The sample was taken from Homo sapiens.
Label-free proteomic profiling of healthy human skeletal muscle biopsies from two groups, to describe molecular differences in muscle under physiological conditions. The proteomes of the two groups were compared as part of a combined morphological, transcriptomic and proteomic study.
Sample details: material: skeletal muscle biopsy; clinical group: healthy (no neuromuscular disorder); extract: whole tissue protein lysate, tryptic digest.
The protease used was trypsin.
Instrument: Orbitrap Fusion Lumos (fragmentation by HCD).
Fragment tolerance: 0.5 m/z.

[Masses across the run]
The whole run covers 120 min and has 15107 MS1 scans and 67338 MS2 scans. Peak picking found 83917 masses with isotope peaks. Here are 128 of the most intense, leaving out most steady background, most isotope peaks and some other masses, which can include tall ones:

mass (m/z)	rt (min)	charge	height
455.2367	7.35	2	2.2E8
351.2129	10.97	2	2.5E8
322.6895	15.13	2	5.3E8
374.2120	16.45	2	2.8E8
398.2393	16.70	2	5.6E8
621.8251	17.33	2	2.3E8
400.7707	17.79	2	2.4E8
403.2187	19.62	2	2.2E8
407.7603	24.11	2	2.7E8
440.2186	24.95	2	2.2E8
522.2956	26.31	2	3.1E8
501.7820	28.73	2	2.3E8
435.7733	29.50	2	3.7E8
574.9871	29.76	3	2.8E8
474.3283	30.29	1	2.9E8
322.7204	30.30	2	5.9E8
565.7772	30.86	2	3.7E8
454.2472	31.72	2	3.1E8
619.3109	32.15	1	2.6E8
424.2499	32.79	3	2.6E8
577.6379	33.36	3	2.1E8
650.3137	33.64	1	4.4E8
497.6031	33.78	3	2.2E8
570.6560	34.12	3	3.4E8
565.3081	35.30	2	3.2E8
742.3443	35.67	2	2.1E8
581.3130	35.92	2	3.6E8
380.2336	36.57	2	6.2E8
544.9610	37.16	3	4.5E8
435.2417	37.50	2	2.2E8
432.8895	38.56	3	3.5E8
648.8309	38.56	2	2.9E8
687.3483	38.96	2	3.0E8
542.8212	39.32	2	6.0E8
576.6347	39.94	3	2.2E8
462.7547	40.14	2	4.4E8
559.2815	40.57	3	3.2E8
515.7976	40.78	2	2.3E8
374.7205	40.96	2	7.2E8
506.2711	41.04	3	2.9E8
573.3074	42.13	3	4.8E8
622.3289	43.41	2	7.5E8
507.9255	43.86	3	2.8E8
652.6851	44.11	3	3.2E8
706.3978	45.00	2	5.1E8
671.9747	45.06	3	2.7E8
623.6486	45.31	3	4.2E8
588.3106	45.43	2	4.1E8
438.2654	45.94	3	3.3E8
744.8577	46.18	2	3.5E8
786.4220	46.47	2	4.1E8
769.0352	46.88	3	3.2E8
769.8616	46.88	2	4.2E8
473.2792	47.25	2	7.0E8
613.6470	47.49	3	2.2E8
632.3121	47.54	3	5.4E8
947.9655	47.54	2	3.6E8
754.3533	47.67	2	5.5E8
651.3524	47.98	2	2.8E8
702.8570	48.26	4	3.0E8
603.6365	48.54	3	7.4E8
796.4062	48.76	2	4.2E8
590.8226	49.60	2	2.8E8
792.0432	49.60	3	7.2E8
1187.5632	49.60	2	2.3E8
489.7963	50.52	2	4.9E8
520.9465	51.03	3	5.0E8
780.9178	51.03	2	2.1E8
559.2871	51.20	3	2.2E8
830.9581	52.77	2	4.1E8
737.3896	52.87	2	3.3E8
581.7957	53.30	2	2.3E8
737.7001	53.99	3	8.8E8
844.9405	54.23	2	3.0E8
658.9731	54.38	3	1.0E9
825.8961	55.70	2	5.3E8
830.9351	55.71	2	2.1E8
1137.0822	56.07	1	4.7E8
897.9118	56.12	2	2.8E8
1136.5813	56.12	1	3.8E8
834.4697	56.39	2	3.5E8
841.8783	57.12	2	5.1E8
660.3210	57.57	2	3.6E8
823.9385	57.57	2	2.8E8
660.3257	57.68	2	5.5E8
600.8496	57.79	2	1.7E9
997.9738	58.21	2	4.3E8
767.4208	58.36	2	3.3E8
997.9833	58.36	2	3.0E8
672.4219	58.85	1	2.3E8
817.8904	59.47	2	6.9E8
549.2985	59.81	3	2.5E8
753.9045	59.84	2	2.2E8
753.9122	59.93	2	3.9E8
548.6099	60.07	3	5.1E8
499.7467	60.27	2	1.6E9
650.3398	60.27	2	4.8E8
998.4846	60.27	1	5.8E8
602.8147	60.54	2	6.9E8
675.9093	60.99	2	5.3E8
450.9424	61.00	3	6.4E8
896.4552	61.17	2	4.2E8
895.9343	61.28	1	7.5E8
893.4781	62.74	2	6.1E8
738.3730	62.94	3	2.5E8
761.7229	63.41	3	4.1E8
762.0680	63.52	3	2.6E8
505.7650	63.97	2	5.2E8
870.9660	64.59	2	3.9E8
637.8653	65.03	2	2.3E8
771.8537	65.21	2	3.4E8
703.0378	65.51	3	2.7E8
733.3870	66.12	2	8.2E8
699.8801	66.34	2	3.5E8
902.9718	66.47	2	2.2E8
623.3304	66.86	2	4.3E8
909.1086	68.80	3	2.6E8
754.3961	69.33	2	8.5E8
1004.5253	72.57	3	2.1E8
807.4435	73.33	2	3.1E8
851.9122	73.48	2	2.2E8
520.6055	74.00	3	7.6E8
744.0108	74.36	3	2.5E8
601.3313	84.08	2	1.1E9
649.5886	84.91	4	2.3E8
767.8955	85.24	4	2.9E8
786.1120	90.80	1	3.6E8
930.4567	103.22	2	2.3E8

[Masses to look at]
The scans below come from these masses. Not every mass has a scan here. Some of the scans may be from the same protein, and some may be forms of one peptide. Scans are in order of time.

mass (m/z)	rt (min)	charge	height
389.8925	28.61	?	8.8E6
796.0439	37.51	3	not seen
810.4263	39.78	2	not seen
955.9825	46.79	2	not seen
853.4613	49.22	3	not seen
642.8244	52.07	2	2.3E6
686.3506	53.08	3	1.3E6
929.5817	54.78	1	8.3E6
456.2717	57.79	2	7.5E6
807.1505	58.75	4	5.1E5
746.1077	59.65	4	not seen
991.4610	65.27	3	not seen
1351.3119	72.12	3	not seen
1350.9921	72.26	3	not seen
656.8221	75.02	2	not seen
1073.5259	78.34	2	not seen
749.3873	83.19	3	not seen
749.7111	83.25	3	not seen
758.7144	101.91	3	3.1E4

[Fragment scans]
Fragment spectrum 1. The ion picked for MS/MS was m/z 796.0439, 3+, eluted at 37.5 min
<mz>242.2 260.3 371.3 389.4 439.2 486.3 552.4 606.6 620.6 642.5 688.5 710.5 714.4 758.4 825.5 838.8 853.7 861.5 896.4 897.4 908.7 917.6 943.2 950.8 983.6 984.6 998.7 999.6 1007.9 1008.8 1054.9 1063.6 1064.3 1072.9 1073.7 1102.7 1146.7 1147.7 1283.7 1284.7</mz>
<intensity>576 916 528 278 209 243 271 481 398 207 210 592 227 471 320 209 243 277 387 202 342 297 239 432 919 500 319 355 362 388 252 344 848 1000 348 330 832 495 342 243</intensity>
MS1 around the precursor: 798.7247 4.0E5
Interpreted peaks:
260.3 y2+ +LK
389.4 y3+ +E
552.4 y4+ +Y
710.5 y6+ +GT
825.5 y7+ +D
896.4 y8+ +A
983.6 y9+ +S
1146.7 y10+ +Y
1283.7 y11+ +H
642.5 y11++
853.7 y14++ +FQF
950.8 y16++ +GH
1007.9 y17++ +N(deam)
1072.9 y18++ +E
758.4 y19+++ +K
242.2 b2+ +LK
371.3 b3+ +E
486.3 b4+ +N(deam)
1102.7 b9+
620.6 b10++ +H
838.8 b14++
917.6 b16++ +GT
1063.6 b18++ +YE
908.7 b16-H2O++
1054.9 b18-H2O++ or b18-NH3++
897.4 y8+ isotope
984.6 y9+ isotope
1147.7 y10+ isotope
1284.7 y11+ isotope
Sequences that fit:
* LKEN(deam)GHFQFHYSADGTYELK selected as M+1 - very likely
From: Titin (TTN, Q8WZ42)

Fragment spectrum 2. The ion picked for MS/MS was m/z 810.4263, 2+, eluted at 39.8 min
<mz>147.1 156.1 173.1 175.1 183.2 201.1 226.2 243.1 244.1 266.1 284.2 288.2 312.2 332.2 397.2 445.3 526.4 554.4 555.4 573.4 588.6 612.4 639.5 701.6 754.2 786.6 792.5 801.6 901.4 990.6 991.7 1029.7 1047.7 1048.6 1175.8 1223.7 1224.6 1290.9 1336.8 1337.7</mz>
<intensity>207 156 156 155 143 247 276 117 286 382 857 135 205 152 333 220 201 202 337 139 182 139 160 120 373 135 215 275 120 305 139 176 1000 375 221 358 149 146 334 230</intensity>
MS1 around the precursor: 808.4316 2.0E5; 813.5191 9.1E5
Interpreted peaks:
147.1 y1+ +K
284.2 y2+ +H
397.2 y3+ +I
526.4 y4+ +E
639.5 y5+ +L
786.6 y6+ +F
990.6 y8+ +GF
1047.7 y9+ +G
1175.8 y10+ +K
588.6 y10++
1290.9 y11+ +D
754.2 y13++ +SE
201.1 b2+ +LS
445.3 b4+ +ED
573.4 b5+ +K
1223.7 b11+
1336.8 b12+ +I
266.1 y2-H2O+
1029.7 y9-H2O+
701.6 y12-H2O++
183.2 b2-H2O+
312.2 b3-H2O+
555.4 b5-H2O+
612.4 b6-H2O+
173.1 a2+
801.6 prec-H2O++
991.7 y8+ isotope
1048.6 y9+ isotope
1224.6 b11+ isotope
1337.7 b12+ isotope
Sequences that fit:
* LSEDKGGFFLEIHK - near certain
From: Titin (TTN, Q8WZ42)

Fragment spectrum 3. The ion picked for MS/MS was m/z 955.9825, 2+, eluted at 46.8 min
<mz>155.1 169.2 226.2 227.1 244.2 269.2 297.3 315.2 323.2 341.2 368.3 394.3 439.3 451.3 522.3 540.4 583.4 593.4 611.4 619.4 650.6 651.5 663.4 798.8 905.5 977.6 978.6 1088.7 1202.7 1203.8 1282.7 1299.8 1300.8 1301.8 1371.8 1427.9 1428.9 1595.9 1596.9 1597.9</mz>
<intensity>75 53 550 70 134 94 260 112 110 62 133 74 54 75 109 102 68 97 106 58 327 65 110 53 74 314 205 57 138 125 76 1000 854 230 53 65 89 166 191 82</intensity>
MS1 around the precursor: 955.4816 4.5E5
Interpreted peaks:
977.6 y8+
1300.8 y11+ +PPQ(deam)
650.6 y11++
1371.8 y12+ +A
1428.9 y13+ +G
1596.9 y15+ +PA
244.2 b3+ +ATA
315.2 b4+ +A
540.4 b7+ +PAG
611.4 b8+ +A
619.4 y5-H2O+
1088.7 y9-H2O+
1282.7 y11-H2O+
155.1 b2-H2O+
226.2 b3-H2O+
297.3 b4-H2O+
394.3 b5-H2O+
522.3 b7-H2O+
593.4 b8-H2O+
583.4 a8+
978.6 y8+ isotope
1301.8 y11+ isotope
1597.9 y15+ isotope
Sequences that fit:
* ATAAPAGAPPQ(deam)PQDLEFTK - long shot
* ATAAPAGAPPQPQ(deam)DLEFTK - long shot
* ATAAPAGAPPQPQDLEFTK selected as M+1 - long shot
From: Cytochrome b-c1 complex subunit 2, mitochondrial (UQCRC2, P22695)

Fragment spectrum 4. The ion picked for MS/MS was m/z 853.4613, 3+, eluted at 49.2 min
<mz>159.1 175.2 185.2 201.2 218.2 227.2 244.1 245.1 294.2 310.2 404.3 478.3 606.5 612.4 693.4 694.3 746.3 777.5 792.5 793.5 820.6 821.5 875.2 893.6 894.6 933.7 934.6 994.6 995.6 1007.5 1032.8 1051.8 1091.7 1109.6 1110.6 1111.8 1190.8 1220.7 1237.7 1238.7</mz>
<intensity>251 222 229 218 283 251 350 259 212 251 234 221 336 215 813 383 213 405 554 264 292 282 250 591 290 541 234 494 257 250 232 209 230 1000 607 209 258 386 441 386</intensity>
Interpreted peaks:
218.2 y2+ +AK
404.3 y4+ +SV
606.5 y6+ +SD
693.4 y7+ +S
792.5 y8+ +V
893.6 y9+ +T
994.6 y10+ +T
1109.6 y11+ +D
1237.7 y12+ +Q
227.2 b2+ +EP
933.7 b18++
201.2 y2-NH3+
1091.7 y11-H2O+
820.6 b8-H2O+
1032.8 b10-H2O+
1190.8 b12-H2O+
875.2 b17-H2O++
694.3 y7+ isotope
793.5 y8+ isotope
894.6 y9+ isotope
995.6 y10+ isotope
1110.6 y11+ isotope
1238.7 y12+ isotope
Sequences that fit:
* EPISSKPVIVTGLQDTTVSSDSVAK - very likely
From: Titin (TTN, Q8WZ42)

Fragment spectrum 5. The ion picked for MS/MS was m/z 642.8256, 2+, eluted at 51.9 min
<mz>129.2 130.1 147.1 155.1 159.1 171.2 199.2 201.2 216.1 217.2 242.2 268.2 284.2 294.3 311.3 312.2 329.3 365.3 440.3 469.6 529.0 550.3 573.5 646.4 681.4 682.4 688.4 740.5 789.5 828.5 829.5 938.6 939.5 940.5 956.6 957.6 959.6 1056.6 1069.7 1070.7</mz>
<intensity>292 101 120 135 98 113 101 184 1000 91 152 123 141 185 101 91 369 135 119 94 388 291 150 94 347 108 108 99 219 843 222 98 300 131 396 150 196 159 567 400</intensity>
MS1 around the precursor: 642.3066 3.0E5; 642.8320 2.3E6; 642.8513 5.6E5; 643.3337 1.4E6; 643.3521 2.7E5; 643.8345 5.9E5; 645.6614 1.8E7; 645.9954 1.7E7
Interpreted peaks:
147.1 y1+ +K
294.3 y2+ +F
365.3 y3+ +A
550.3 y5+ +GQ
681.4 y6+ +M
828.5 y7+ +F
956.6 y8+ +Q
1069.7 y9+ +L
216.1 b2+ +TN
329.3 b3+ +L
129.2 y1-H2O+
939.5 y8-NH3+
199.2 b2-NH3+
311.3 b3-H2O+
440.3 b4-NH3+
682.4 y6+ isotope
829.5 y7+ isotope
940.5 y8-NH3+ isotope
957.6 y8+ isotope
1070.7 y9+ isotope
Sequences that fit:
* TNLQFMGQAFK - near certain
From: Titin (TTN, Q8WZ42)

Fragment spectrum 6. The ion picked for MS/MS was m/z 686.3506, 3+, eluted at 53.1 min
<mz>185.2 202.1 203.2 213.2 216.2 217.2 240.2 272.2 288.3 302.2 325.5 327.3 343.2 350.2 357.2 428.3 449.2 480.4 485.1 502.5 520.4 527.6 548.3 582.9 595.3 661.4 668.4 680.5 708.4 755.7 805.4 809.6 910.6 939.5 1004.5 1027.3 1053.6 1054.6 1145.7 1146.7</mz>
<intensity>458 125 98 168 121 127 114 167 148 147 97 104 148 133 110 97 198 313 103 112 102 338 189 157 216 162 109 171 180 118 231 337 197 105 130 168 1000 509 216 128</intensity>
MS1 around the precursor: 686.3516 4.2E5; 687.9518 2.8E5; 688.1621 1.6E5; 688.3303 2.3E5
Interpreted peaks:
272.2 y2+ +PR
343.2 y3+ +A
480.4 y4+ +H
595.3 y5+ +D
708.4 y6+ +L
809.6 y7+ +T
1053.6 y9+ +PF
527.6 y9++
755.7 y13++
805.4 y14++ +V
449.2 b3+ +(fo)-KYE
548.3 b4+ +V
661.4 b5+ +L
1004.5 b8+ +SQQ
939.5 y8-NH3+
302.2 b2-H2O+
680.5 prec-H2O+++
1054.6 y9+ isotope
Sequences that fit:
* (fo)-KYEVLSQQPFTLDHAPR - likely
* K(fo)YEVLSQQPFTLDHAPR - long shot
The peaks do not settle the modification site.
From: Titin (TTN, Q8WZ42)

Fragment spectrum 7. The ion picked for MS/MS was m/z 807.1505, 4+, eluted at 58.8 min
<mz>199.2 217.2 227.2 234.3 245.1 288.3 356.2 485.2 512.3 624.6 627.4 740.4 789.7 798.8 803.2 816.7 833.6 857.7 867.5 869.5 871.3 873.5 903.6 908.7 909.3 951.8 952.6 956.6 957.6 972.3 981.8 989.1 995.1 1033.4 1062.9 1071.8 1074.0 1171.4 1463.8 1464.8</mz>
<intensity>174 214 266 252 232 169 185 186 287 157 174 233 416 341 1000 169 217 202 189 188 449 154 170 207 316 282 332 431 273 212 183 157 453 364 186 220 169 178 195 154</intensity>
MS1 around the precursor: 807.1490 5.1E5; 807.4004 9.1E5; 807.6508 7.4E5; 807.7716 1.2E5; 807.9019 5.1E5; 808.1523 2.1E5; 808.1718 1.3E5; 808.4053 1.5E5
Interpreted peaks:
234.3 y2+ +SK
512.3 y4+ +FM
627.4 y5+ +D
740.4 y6+ +L
869.5 y7+ +E
956.6 y8+ +S
624.6 y10++ +YK
1463.8 y12+ +SE
857.7 y14++ +HL
972.3 y16++ +TQ
1171.4 y20++
871.3 y22+++ +LR
908.7 y23+++ +L
951.8 y24+++ +E
245.1 b2+ +ED
1071.8 b18++
227.2 b2-H2O+
485.2 b4-H2O+
816.7 b14-H2O++
217.2 a2+ or y2-NH3+
867.5 b7-H2O+ or b22+++
957.6 y8+ isotope
1464.8 y12+ isotope
Sequences that fit:
* EDEELLRPVTTTQHLSEYKSELDFMSK - near certain
From: Titin (TTN, Q8WZ42)

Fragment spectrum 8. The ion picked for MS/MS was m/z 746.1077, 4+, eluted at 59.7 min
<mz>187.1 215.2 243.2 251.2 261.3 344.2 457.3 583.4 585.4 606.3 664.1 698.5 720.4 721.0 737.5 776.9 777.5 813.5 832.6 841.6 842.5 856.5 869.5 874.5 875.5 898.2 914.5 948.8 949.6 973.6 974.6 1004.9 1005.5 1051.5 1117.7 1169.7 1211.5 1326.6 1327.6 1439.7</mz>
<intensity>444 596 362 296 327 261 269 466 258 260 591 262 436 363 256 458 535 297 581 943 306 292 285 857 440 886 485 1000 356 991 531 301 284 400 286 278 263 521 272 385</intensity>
Interpreted peaks:
583.4 y5+
698.5 y6+ +D
813.5 y7+ +D
914.5 y8+ +T
1051.5 y9+ +H
1211.5 y10+ +C(cam)
606.3 y10++
1326.6 y11+ +D
664.1 y11++
1439.7 y12+ +L
720.4 y12++
776.9 y13++ +I
841.6 y14++ +E
898.2 y15++ +L
948.8 y16++ +T
1004.9 y17++ +L
251.2 b2+ +IH
874.5 b8+
973.6 b9+ +V
1117.7 y20-H2O++
856.5 b8-H2O+
1169.7 b11-H2O+
585.4 b11-H2O++
875.5 b8+ isotope
974.6 b9+ isotope
1327.6 y11+ isotope
Sequences that fit:
* IHYTNTSGVLTLEILDC(cam)HTDDSGTYR - near certain
From: Titin (TTN, Q8WZ42)

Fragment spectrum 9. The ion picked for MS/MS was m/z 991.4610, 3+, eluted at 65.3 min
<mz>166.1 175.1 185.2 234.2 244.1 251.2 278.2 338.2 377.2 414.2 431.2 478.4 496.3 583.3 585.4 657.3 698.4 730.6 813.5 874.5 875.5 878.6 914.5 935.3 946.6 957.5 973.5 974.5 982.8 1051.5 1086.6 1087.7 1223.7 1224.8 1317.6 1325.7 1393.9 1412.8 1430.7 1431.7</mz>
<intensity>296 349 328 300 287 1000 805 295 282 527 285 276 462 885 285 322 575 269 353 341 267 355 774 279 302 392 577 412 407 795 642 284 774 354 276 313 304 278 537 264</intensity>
Compared with scan 8, the neutral mass is about 9.04 Da lighter. Recurring here: that scan's b2+, b8+, b9+, y5+, y6+, y7+, y8+ and y9+. Shifted by that mass: that scan's y11+ to 1317.6.
Interpreted peaks:
175.1 y1+ +R
338.2 y2+ +Y
496.3 y4+ +GT
583.3 y5+ +S
698.4 y6+ +D
813.5 y7+ +D
914.5 y8+ +T
1051.5 y9+ +H
1317.6 y11+ +DC(triox)
251.2 b2+ +IH
414.2 b3+ +Y
730.6 b6+ +TNT
874.5 b8+ +SG
973.5 b9+ +V
1086.6 b10+ +L
585.4 b11-H2O++
1412.8 b13-NH3+
478.4 b9-H2O++ or y4-H2O+
935.3 y16-H2O++ or y16-NH3++
974.5 b9+ isotope
1087.7 b10+ isotope
Sequences that fit:
* IHYTNTSGVLTLEILDC(triox)HTDDSGTYR - very likely
From: Titin (TTN, Q8WZ42)

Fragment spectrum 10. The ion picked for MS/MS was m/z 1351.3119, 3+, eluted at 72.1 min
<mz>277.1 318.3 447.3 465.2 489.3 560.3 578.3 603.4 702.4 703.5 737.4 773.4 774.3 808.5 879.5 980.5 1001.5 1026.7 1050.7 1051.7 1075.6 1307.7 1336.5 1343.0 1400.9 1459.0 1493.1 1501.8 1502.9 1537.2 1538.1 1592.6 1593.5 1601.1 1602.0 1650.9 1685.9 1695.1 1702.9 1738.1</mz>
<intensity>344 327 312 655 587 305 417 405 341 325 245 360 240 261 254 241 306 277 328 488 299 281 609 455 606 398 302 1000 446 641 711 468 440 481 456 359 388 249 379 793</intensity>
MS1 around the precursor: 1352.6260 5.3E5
Interpreted peaks:
489.3 y4+
703.5 y6+ +TL
1075.6 y19++
1336.5 y24++
1400.9 y25++ +E
1601.1 y29++
1650.9 y30++ +V
1738.1 y32++ +SS
465.2 b4+
578.3 b5+ +I
560.3 b5-H2O+
1001.5 b19++ or y27+++
1307.7 y11+ or y23++
1501.8 y27++ or b28++
1537.2 y28++ or b29++
Sequences that fit:
* STFEISSVQASDEGN(deam)YSVVVENSEGKQEAEFTLTIQK - toss-up
* STFEISSVQASDEGNYSVVVEN(deam)SEGKQEAEFTLTIQK - long shot
The peaks do not settle the modification site.
From: Titin (TTN, Q8WZ42), if the peptide is right

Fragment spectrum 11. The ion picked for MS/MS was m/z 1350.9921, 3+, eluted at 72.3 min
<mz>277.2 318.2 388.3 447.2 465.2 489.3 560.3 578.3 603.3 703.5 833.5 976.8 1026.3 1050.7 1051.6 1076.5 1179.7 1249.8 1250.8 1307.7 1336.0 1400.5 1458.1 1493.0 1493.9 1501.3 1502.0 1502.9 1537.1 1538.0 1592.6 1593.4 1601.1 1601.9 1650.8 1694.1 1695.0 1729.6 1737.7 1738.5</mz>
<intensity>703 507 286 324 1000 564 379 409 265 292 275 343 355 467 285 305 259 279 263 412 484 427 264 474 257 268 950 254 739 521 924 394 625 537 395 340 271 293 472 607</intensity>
Interpreted peaks:
388.3 y3+ +IQK
489.3 y4+ +T
703.5 y6+ +TL
1179.7 y10+
1307.7 y11+ +Q
976.8 y17++
1026.3 y18++ +V
1336.0 y24++
1400.5 y25++ +E
1458.1 y26++ +D
1694.1 y31++
1737.7 y32++ +S
465.2 b4+
578.3 b5+ +I
318.2 b3-H2O+
447.2 b4-H2O+
560.3 b5-H2O+
833.5 b8-H2O+ or y7-NH3+
1050.7 y9+ or b20++
1501.3 b28++ or y27++
1537.1 y28++ or b29++
1601.1 y29++ or b30++
Sequences that fit:
* STFEISSVQASDEGNYSVVVENSEGKQEAEFTLTIQK - very likely
From: Titin (TTN, Q8WZ42)

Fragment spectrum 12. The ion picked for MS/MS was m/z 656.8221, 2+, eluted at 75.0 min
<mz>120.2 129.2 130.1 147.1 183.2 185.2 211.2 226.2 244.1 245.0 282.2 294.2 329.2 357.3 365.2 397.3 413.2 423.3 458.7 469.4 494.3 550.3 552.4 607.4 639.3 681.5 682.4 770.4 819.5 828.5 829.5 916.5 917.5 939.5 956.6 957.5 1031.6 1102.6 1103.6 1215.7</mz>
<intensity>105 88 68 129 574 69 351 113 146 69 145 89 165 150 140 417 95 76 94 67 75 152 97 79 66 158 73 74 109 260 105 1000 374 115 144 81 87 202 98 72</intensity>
Against scan 5, the neutral mass is about 27.99 Da heavier. Recurring here: that scan's y1+, y2+, y3+, y5+, y6+, y7+ and y8+. Shifted by that mass: that scan's b2+ to 244.1, b3+ to 357.3.
Interpreted peaks:
147.1 y1+ +K
294.2 y2+ +F
365.2 y3+ +A
550.3 y5+ +GQ
681.5 y6+ +M
828.5 y7+ +F
956.6 y8+ +Q
244.1 b2+ +(fo)-TN
357.3 b3+ +L
129.2 y1-H2O+
939.5 y8-NH3+
226.2 b2-H2O+
329.2 a3+
120.2 imm(F)
682.4 y6+ isotope
829.5 y7+ isotope
957.5 y8+ isotope
Sequences that fit:
* (fo)-TNLQFMGQAFK - very likely
From: Titin (TTN, Q8WZ42)

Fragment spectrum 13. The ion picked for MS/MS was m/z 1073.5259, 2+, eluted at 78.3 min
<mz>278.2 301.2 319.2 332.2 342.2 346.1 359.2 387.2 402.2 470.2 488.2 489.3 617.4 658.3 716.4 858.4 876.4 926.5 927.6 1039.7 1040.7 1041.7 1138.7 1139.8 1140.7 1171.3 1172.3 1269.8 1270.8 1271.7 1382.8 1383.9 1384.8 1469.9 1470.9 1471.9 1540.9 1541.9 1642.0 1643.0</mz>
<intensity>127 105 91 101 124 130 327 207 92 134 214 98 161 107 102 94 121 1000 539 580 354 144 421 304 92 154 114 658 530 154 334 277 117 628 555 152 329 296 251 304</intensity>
Interpreted peaks:
359.2 y3+ +PSR
488.2 y4+ +E
617.4 y5+ +E
716.4 y6+ +V
926.5 y8+ +PL
1039.7 y9+ +L
1138.7 y10+ +V
1269.8 y11+ +M
1382.8 y12+ +L
1469.9 y13+ +S
1540.9 y14+ +A
1642.0 y15+ +T
346.1 b3+ +GQC(cam)
876.4 b9+
342.2 y3-NH3+
470.2 y4-H2O+
658.3 b7-H2O+
858.4 b9-H2O+
927.6 y8+ isotope
1040.7 y9+ isotope
1139.8 y10+ isotope
1270.8 y11+ isotope
1383.9 y12+ isotope
1470.9 y13+ isotope
1541.9 y14+ isotope
1643.0 y15+ isotope
Sequences that fit:
* GQC(cam)SATASLMVLPLVEEPSR selected as M+1 - likely
From: Titin (TTN, Q8WZ42), if the peptide is right

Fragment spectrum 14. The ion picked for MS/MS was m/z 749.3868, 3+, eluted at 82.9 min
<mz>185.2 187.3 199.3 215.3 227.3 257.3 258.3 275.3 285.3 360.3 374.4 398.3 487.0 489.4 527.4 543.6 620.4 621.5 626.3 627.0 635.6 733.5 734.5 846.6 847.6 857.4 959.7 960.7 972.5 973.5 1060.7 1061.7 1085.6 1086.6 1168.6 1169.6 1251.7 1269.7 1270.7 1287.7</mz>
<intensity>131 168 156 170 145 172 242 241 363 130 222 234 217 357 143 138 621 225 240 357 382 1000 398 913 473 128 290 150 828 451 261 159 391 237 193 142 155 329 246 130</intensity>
Interpreted peaks:
275.3 y2+ +QK
374.4 y3+ +V
489.4 y4+ +D
620.4 y5+ +M
733.5 y6+ +I
846.6 y7+ +I
959.7 y8+ +L
1060.7 y9+ +T
285.3 b2+ +FH
398.3 b3+ +I
527.4 b4+ +E
857.4 b7+ +NTD
972.5 b8+ +D
487.0 b8++
1085.6 b9+ +L
543.6 b9++
1287.7 b11+ +TT
258.3 y2-NH3+
1168.6 b10-H2O+
1269.7 b11-H2O+
635.6 b11-H2O++
257.3 a2+ or y2-H2O+
621.5 y5+ isotope
734.5 y6+ isotope
847.6 y7+ isotope
960.7 y8+ isotope
973.5 b8+ isotope
1061.7 y9+ isotope
1086.6 b9+ isotope
1169.6 b10-H2O+ isotope
1270.7 b11-H2O+ isotope
Sequences that fit:
* FHIENTDDLTTLIIMDVQK - near certain
From: Titin (TTN, Q8WZ42)

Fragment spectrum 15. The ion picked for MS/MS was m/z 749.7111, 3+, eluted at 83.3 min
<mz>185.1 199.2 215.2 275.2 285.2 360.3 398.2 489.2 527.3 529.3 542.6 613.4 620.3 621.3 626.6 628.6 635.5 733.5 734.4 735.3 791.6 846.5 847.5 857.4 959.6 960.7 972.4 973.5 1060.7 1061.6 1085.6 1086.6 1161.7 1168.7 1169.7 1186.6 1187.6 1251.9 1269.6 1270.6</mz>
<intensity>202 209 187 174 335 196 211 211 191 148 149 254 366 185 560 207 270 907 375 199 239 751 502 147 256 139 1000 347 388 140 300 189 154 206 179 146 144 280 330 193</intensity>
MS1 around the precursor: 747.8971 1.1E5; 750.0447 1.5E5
Interpreted peaks:
275.2 y2+ +QK
620.3 y5+ +MDV
733.5 y6+ +I
846.5 y7+ +I
959.6 y8+ +L
1060.7 y9+ +T
1161.7 y10+ +T
285.2 b2+ +FH
398.2 b3+ +I
527.3 b4+ +E
857.4 b7+ +NTD
972.4 b8+ +D
1085.6 b9+ +L
1186.6 b10+ +T
1269.6 b11-H2O+
635.5 b11-H2O++
621.3 y5+ isotope
734.4 y6+ isotope
847.5 y7+ isotope
960.7 y8+ isotope
973.5 b8+ isotope
1061.6 y9+ isotope
1086.6 b9+ isotope
1270.6 b11-H2O+ isotope
Sequences that fit:
* FHIENTDDLTTLIIMDVQK selected as M+1 - toss-up
* FHIEN(deam)TDDLTTLIIMDVQK - long shot
The 1 Da shift has two readings: isotope or deamidation.
From: Titin (TTN, Q8WZ42), if the peptide is right

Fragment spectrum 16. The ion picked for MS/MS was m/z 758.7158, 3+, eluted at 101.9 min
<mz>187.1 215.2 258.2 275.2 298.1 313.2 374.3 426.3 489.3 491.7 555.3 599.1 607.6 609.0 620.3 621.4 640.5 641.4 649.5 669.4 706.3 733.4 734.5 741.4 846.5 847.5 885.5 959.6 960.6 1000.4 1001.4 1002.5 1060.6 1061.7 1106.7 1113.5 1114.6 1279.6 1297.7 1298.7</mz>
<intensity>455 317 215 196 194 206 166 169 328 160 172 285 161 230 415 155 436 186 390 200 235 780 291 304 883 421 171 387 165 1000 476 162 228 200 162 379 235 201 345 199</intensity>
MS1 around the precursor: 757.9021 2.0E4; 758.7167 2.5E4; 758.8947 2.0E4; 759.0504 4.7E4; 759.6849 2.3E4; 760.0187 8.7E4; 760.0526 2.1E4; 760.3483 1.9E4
Relative to scan 14, this peptide measures about 27.99 Da heavier. Recurring here: that scan's y2+, y3+, y4+, y5+, y6+, y7+, y8+ and y9+. Shifted by that mass: that scan's b2+ to 313.2, b3+ to 426.3, b4+ to 555.3, b7+ to 885.5, b8+ to 1000.4.
Interpreted peaks:
275.2 y2+ +QK
374.3 y3+ +V
489.3 y4+ +D
620.3 y5+ +M
733.4 y6+ +I
846.5 y7+ +I
959.6 y8+ +L
1060.6 y9+ +T
313.2 b2+ +(fo)-FH
426.3 b3+ +I
555.3 b4+ +E
669.4 b5+ +N
885.5 b7+ +TD
1000.4 b8+ +D
1113.5 b9+ +L
607.6 b10++ +T
258.2 y2-NH3+
599.1 b10-H2O++
649.5 b11-H2O++
621.4 y5+ isotope
734.5 y6+ isotope
847.5 y7+ isotope
960.6 y8+ isotope
1001.4 b8+ isotope
1114.6 b9+ isotope
Sequences that fit:
* (fo)-FHIENTDDLTTLIIMDVQK - likely
From: Titin (TTN, Q8WZ42), if the peptide is right

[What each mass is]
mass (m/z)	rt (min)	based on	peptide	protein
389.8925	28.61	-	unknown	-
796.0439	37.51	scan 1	LKEN(deam)GHFQFHYSADGTYELK selected as M+1	TTN
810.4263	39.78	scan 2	LSEDKGGFFLEIHK	TTN
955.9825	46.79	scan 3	ATAAPAGAPPQ(deam)PQDLEFTK (modification uncertain)	UQCRC2
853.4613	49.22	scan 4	EPISSKPVIVTGLQDTTVSSDSVAK	TTN
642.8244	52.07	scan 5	TNLQFMGQAFK	TTN
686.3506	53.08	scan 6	(fo)-KYEVLSQQPFTLDHAPR (site uncertain)	TTN
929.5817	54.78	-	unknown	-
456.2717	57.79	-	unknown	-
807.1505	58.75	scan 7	EDEELLRPVTTTQHLSEYKSELDFMSK	TTN
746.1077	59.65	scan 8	IHYTNTSGVLTLEILDC(cam)HTDDSGTYR	TTN
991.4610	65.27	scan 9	IHYTNTSGVLTLEILDC(triox)HTDDSGTYR	TTN
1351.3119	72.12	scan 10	STFEISSVQASDEGN(deam)YSVVVENSEGKQEAEFTLTIQK (uncertain)	TTN, if the peptide is right
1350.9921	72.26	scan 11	STFEISSVQASDEGNYSVVVENSEGKQEAEFTLTIQK	TTN
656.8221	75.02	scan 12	(fo)-TNLQFMGQAFK	TTN
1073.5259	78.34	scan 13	GQC(cam)SATASLMVLPLVEEPSR selected as M+1 (uncertain)	TTN, if the peptide is right
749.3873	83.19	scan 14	FHIENTDDLTTLIIMDVQK	TTN
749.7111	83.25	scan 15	FHIENTDDLTTLIIMDVQK selected as M+1 (uncertain)	TTN, if the peptide is right
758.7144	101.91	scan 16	(fo)-FHIENTDDLTTLIIMDVQK (uncertain)	TTN, if the peptide is right

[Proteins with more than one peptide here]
- Scans 1, 2, 4, 5, 6, 7, 8, 9, 11, 12 and 14: 9 peptides of Titin (TTN, Q8WZ42). These scans cover residues 33128-33154, 33286-33302, 33347-33372, 33543-33579, 33685-33704, 33729-33739, 33773-33797, 33827-33840 and 34304-34322 of its 34350 residues. Scans 10, 13, 15 and 16 may belong here too.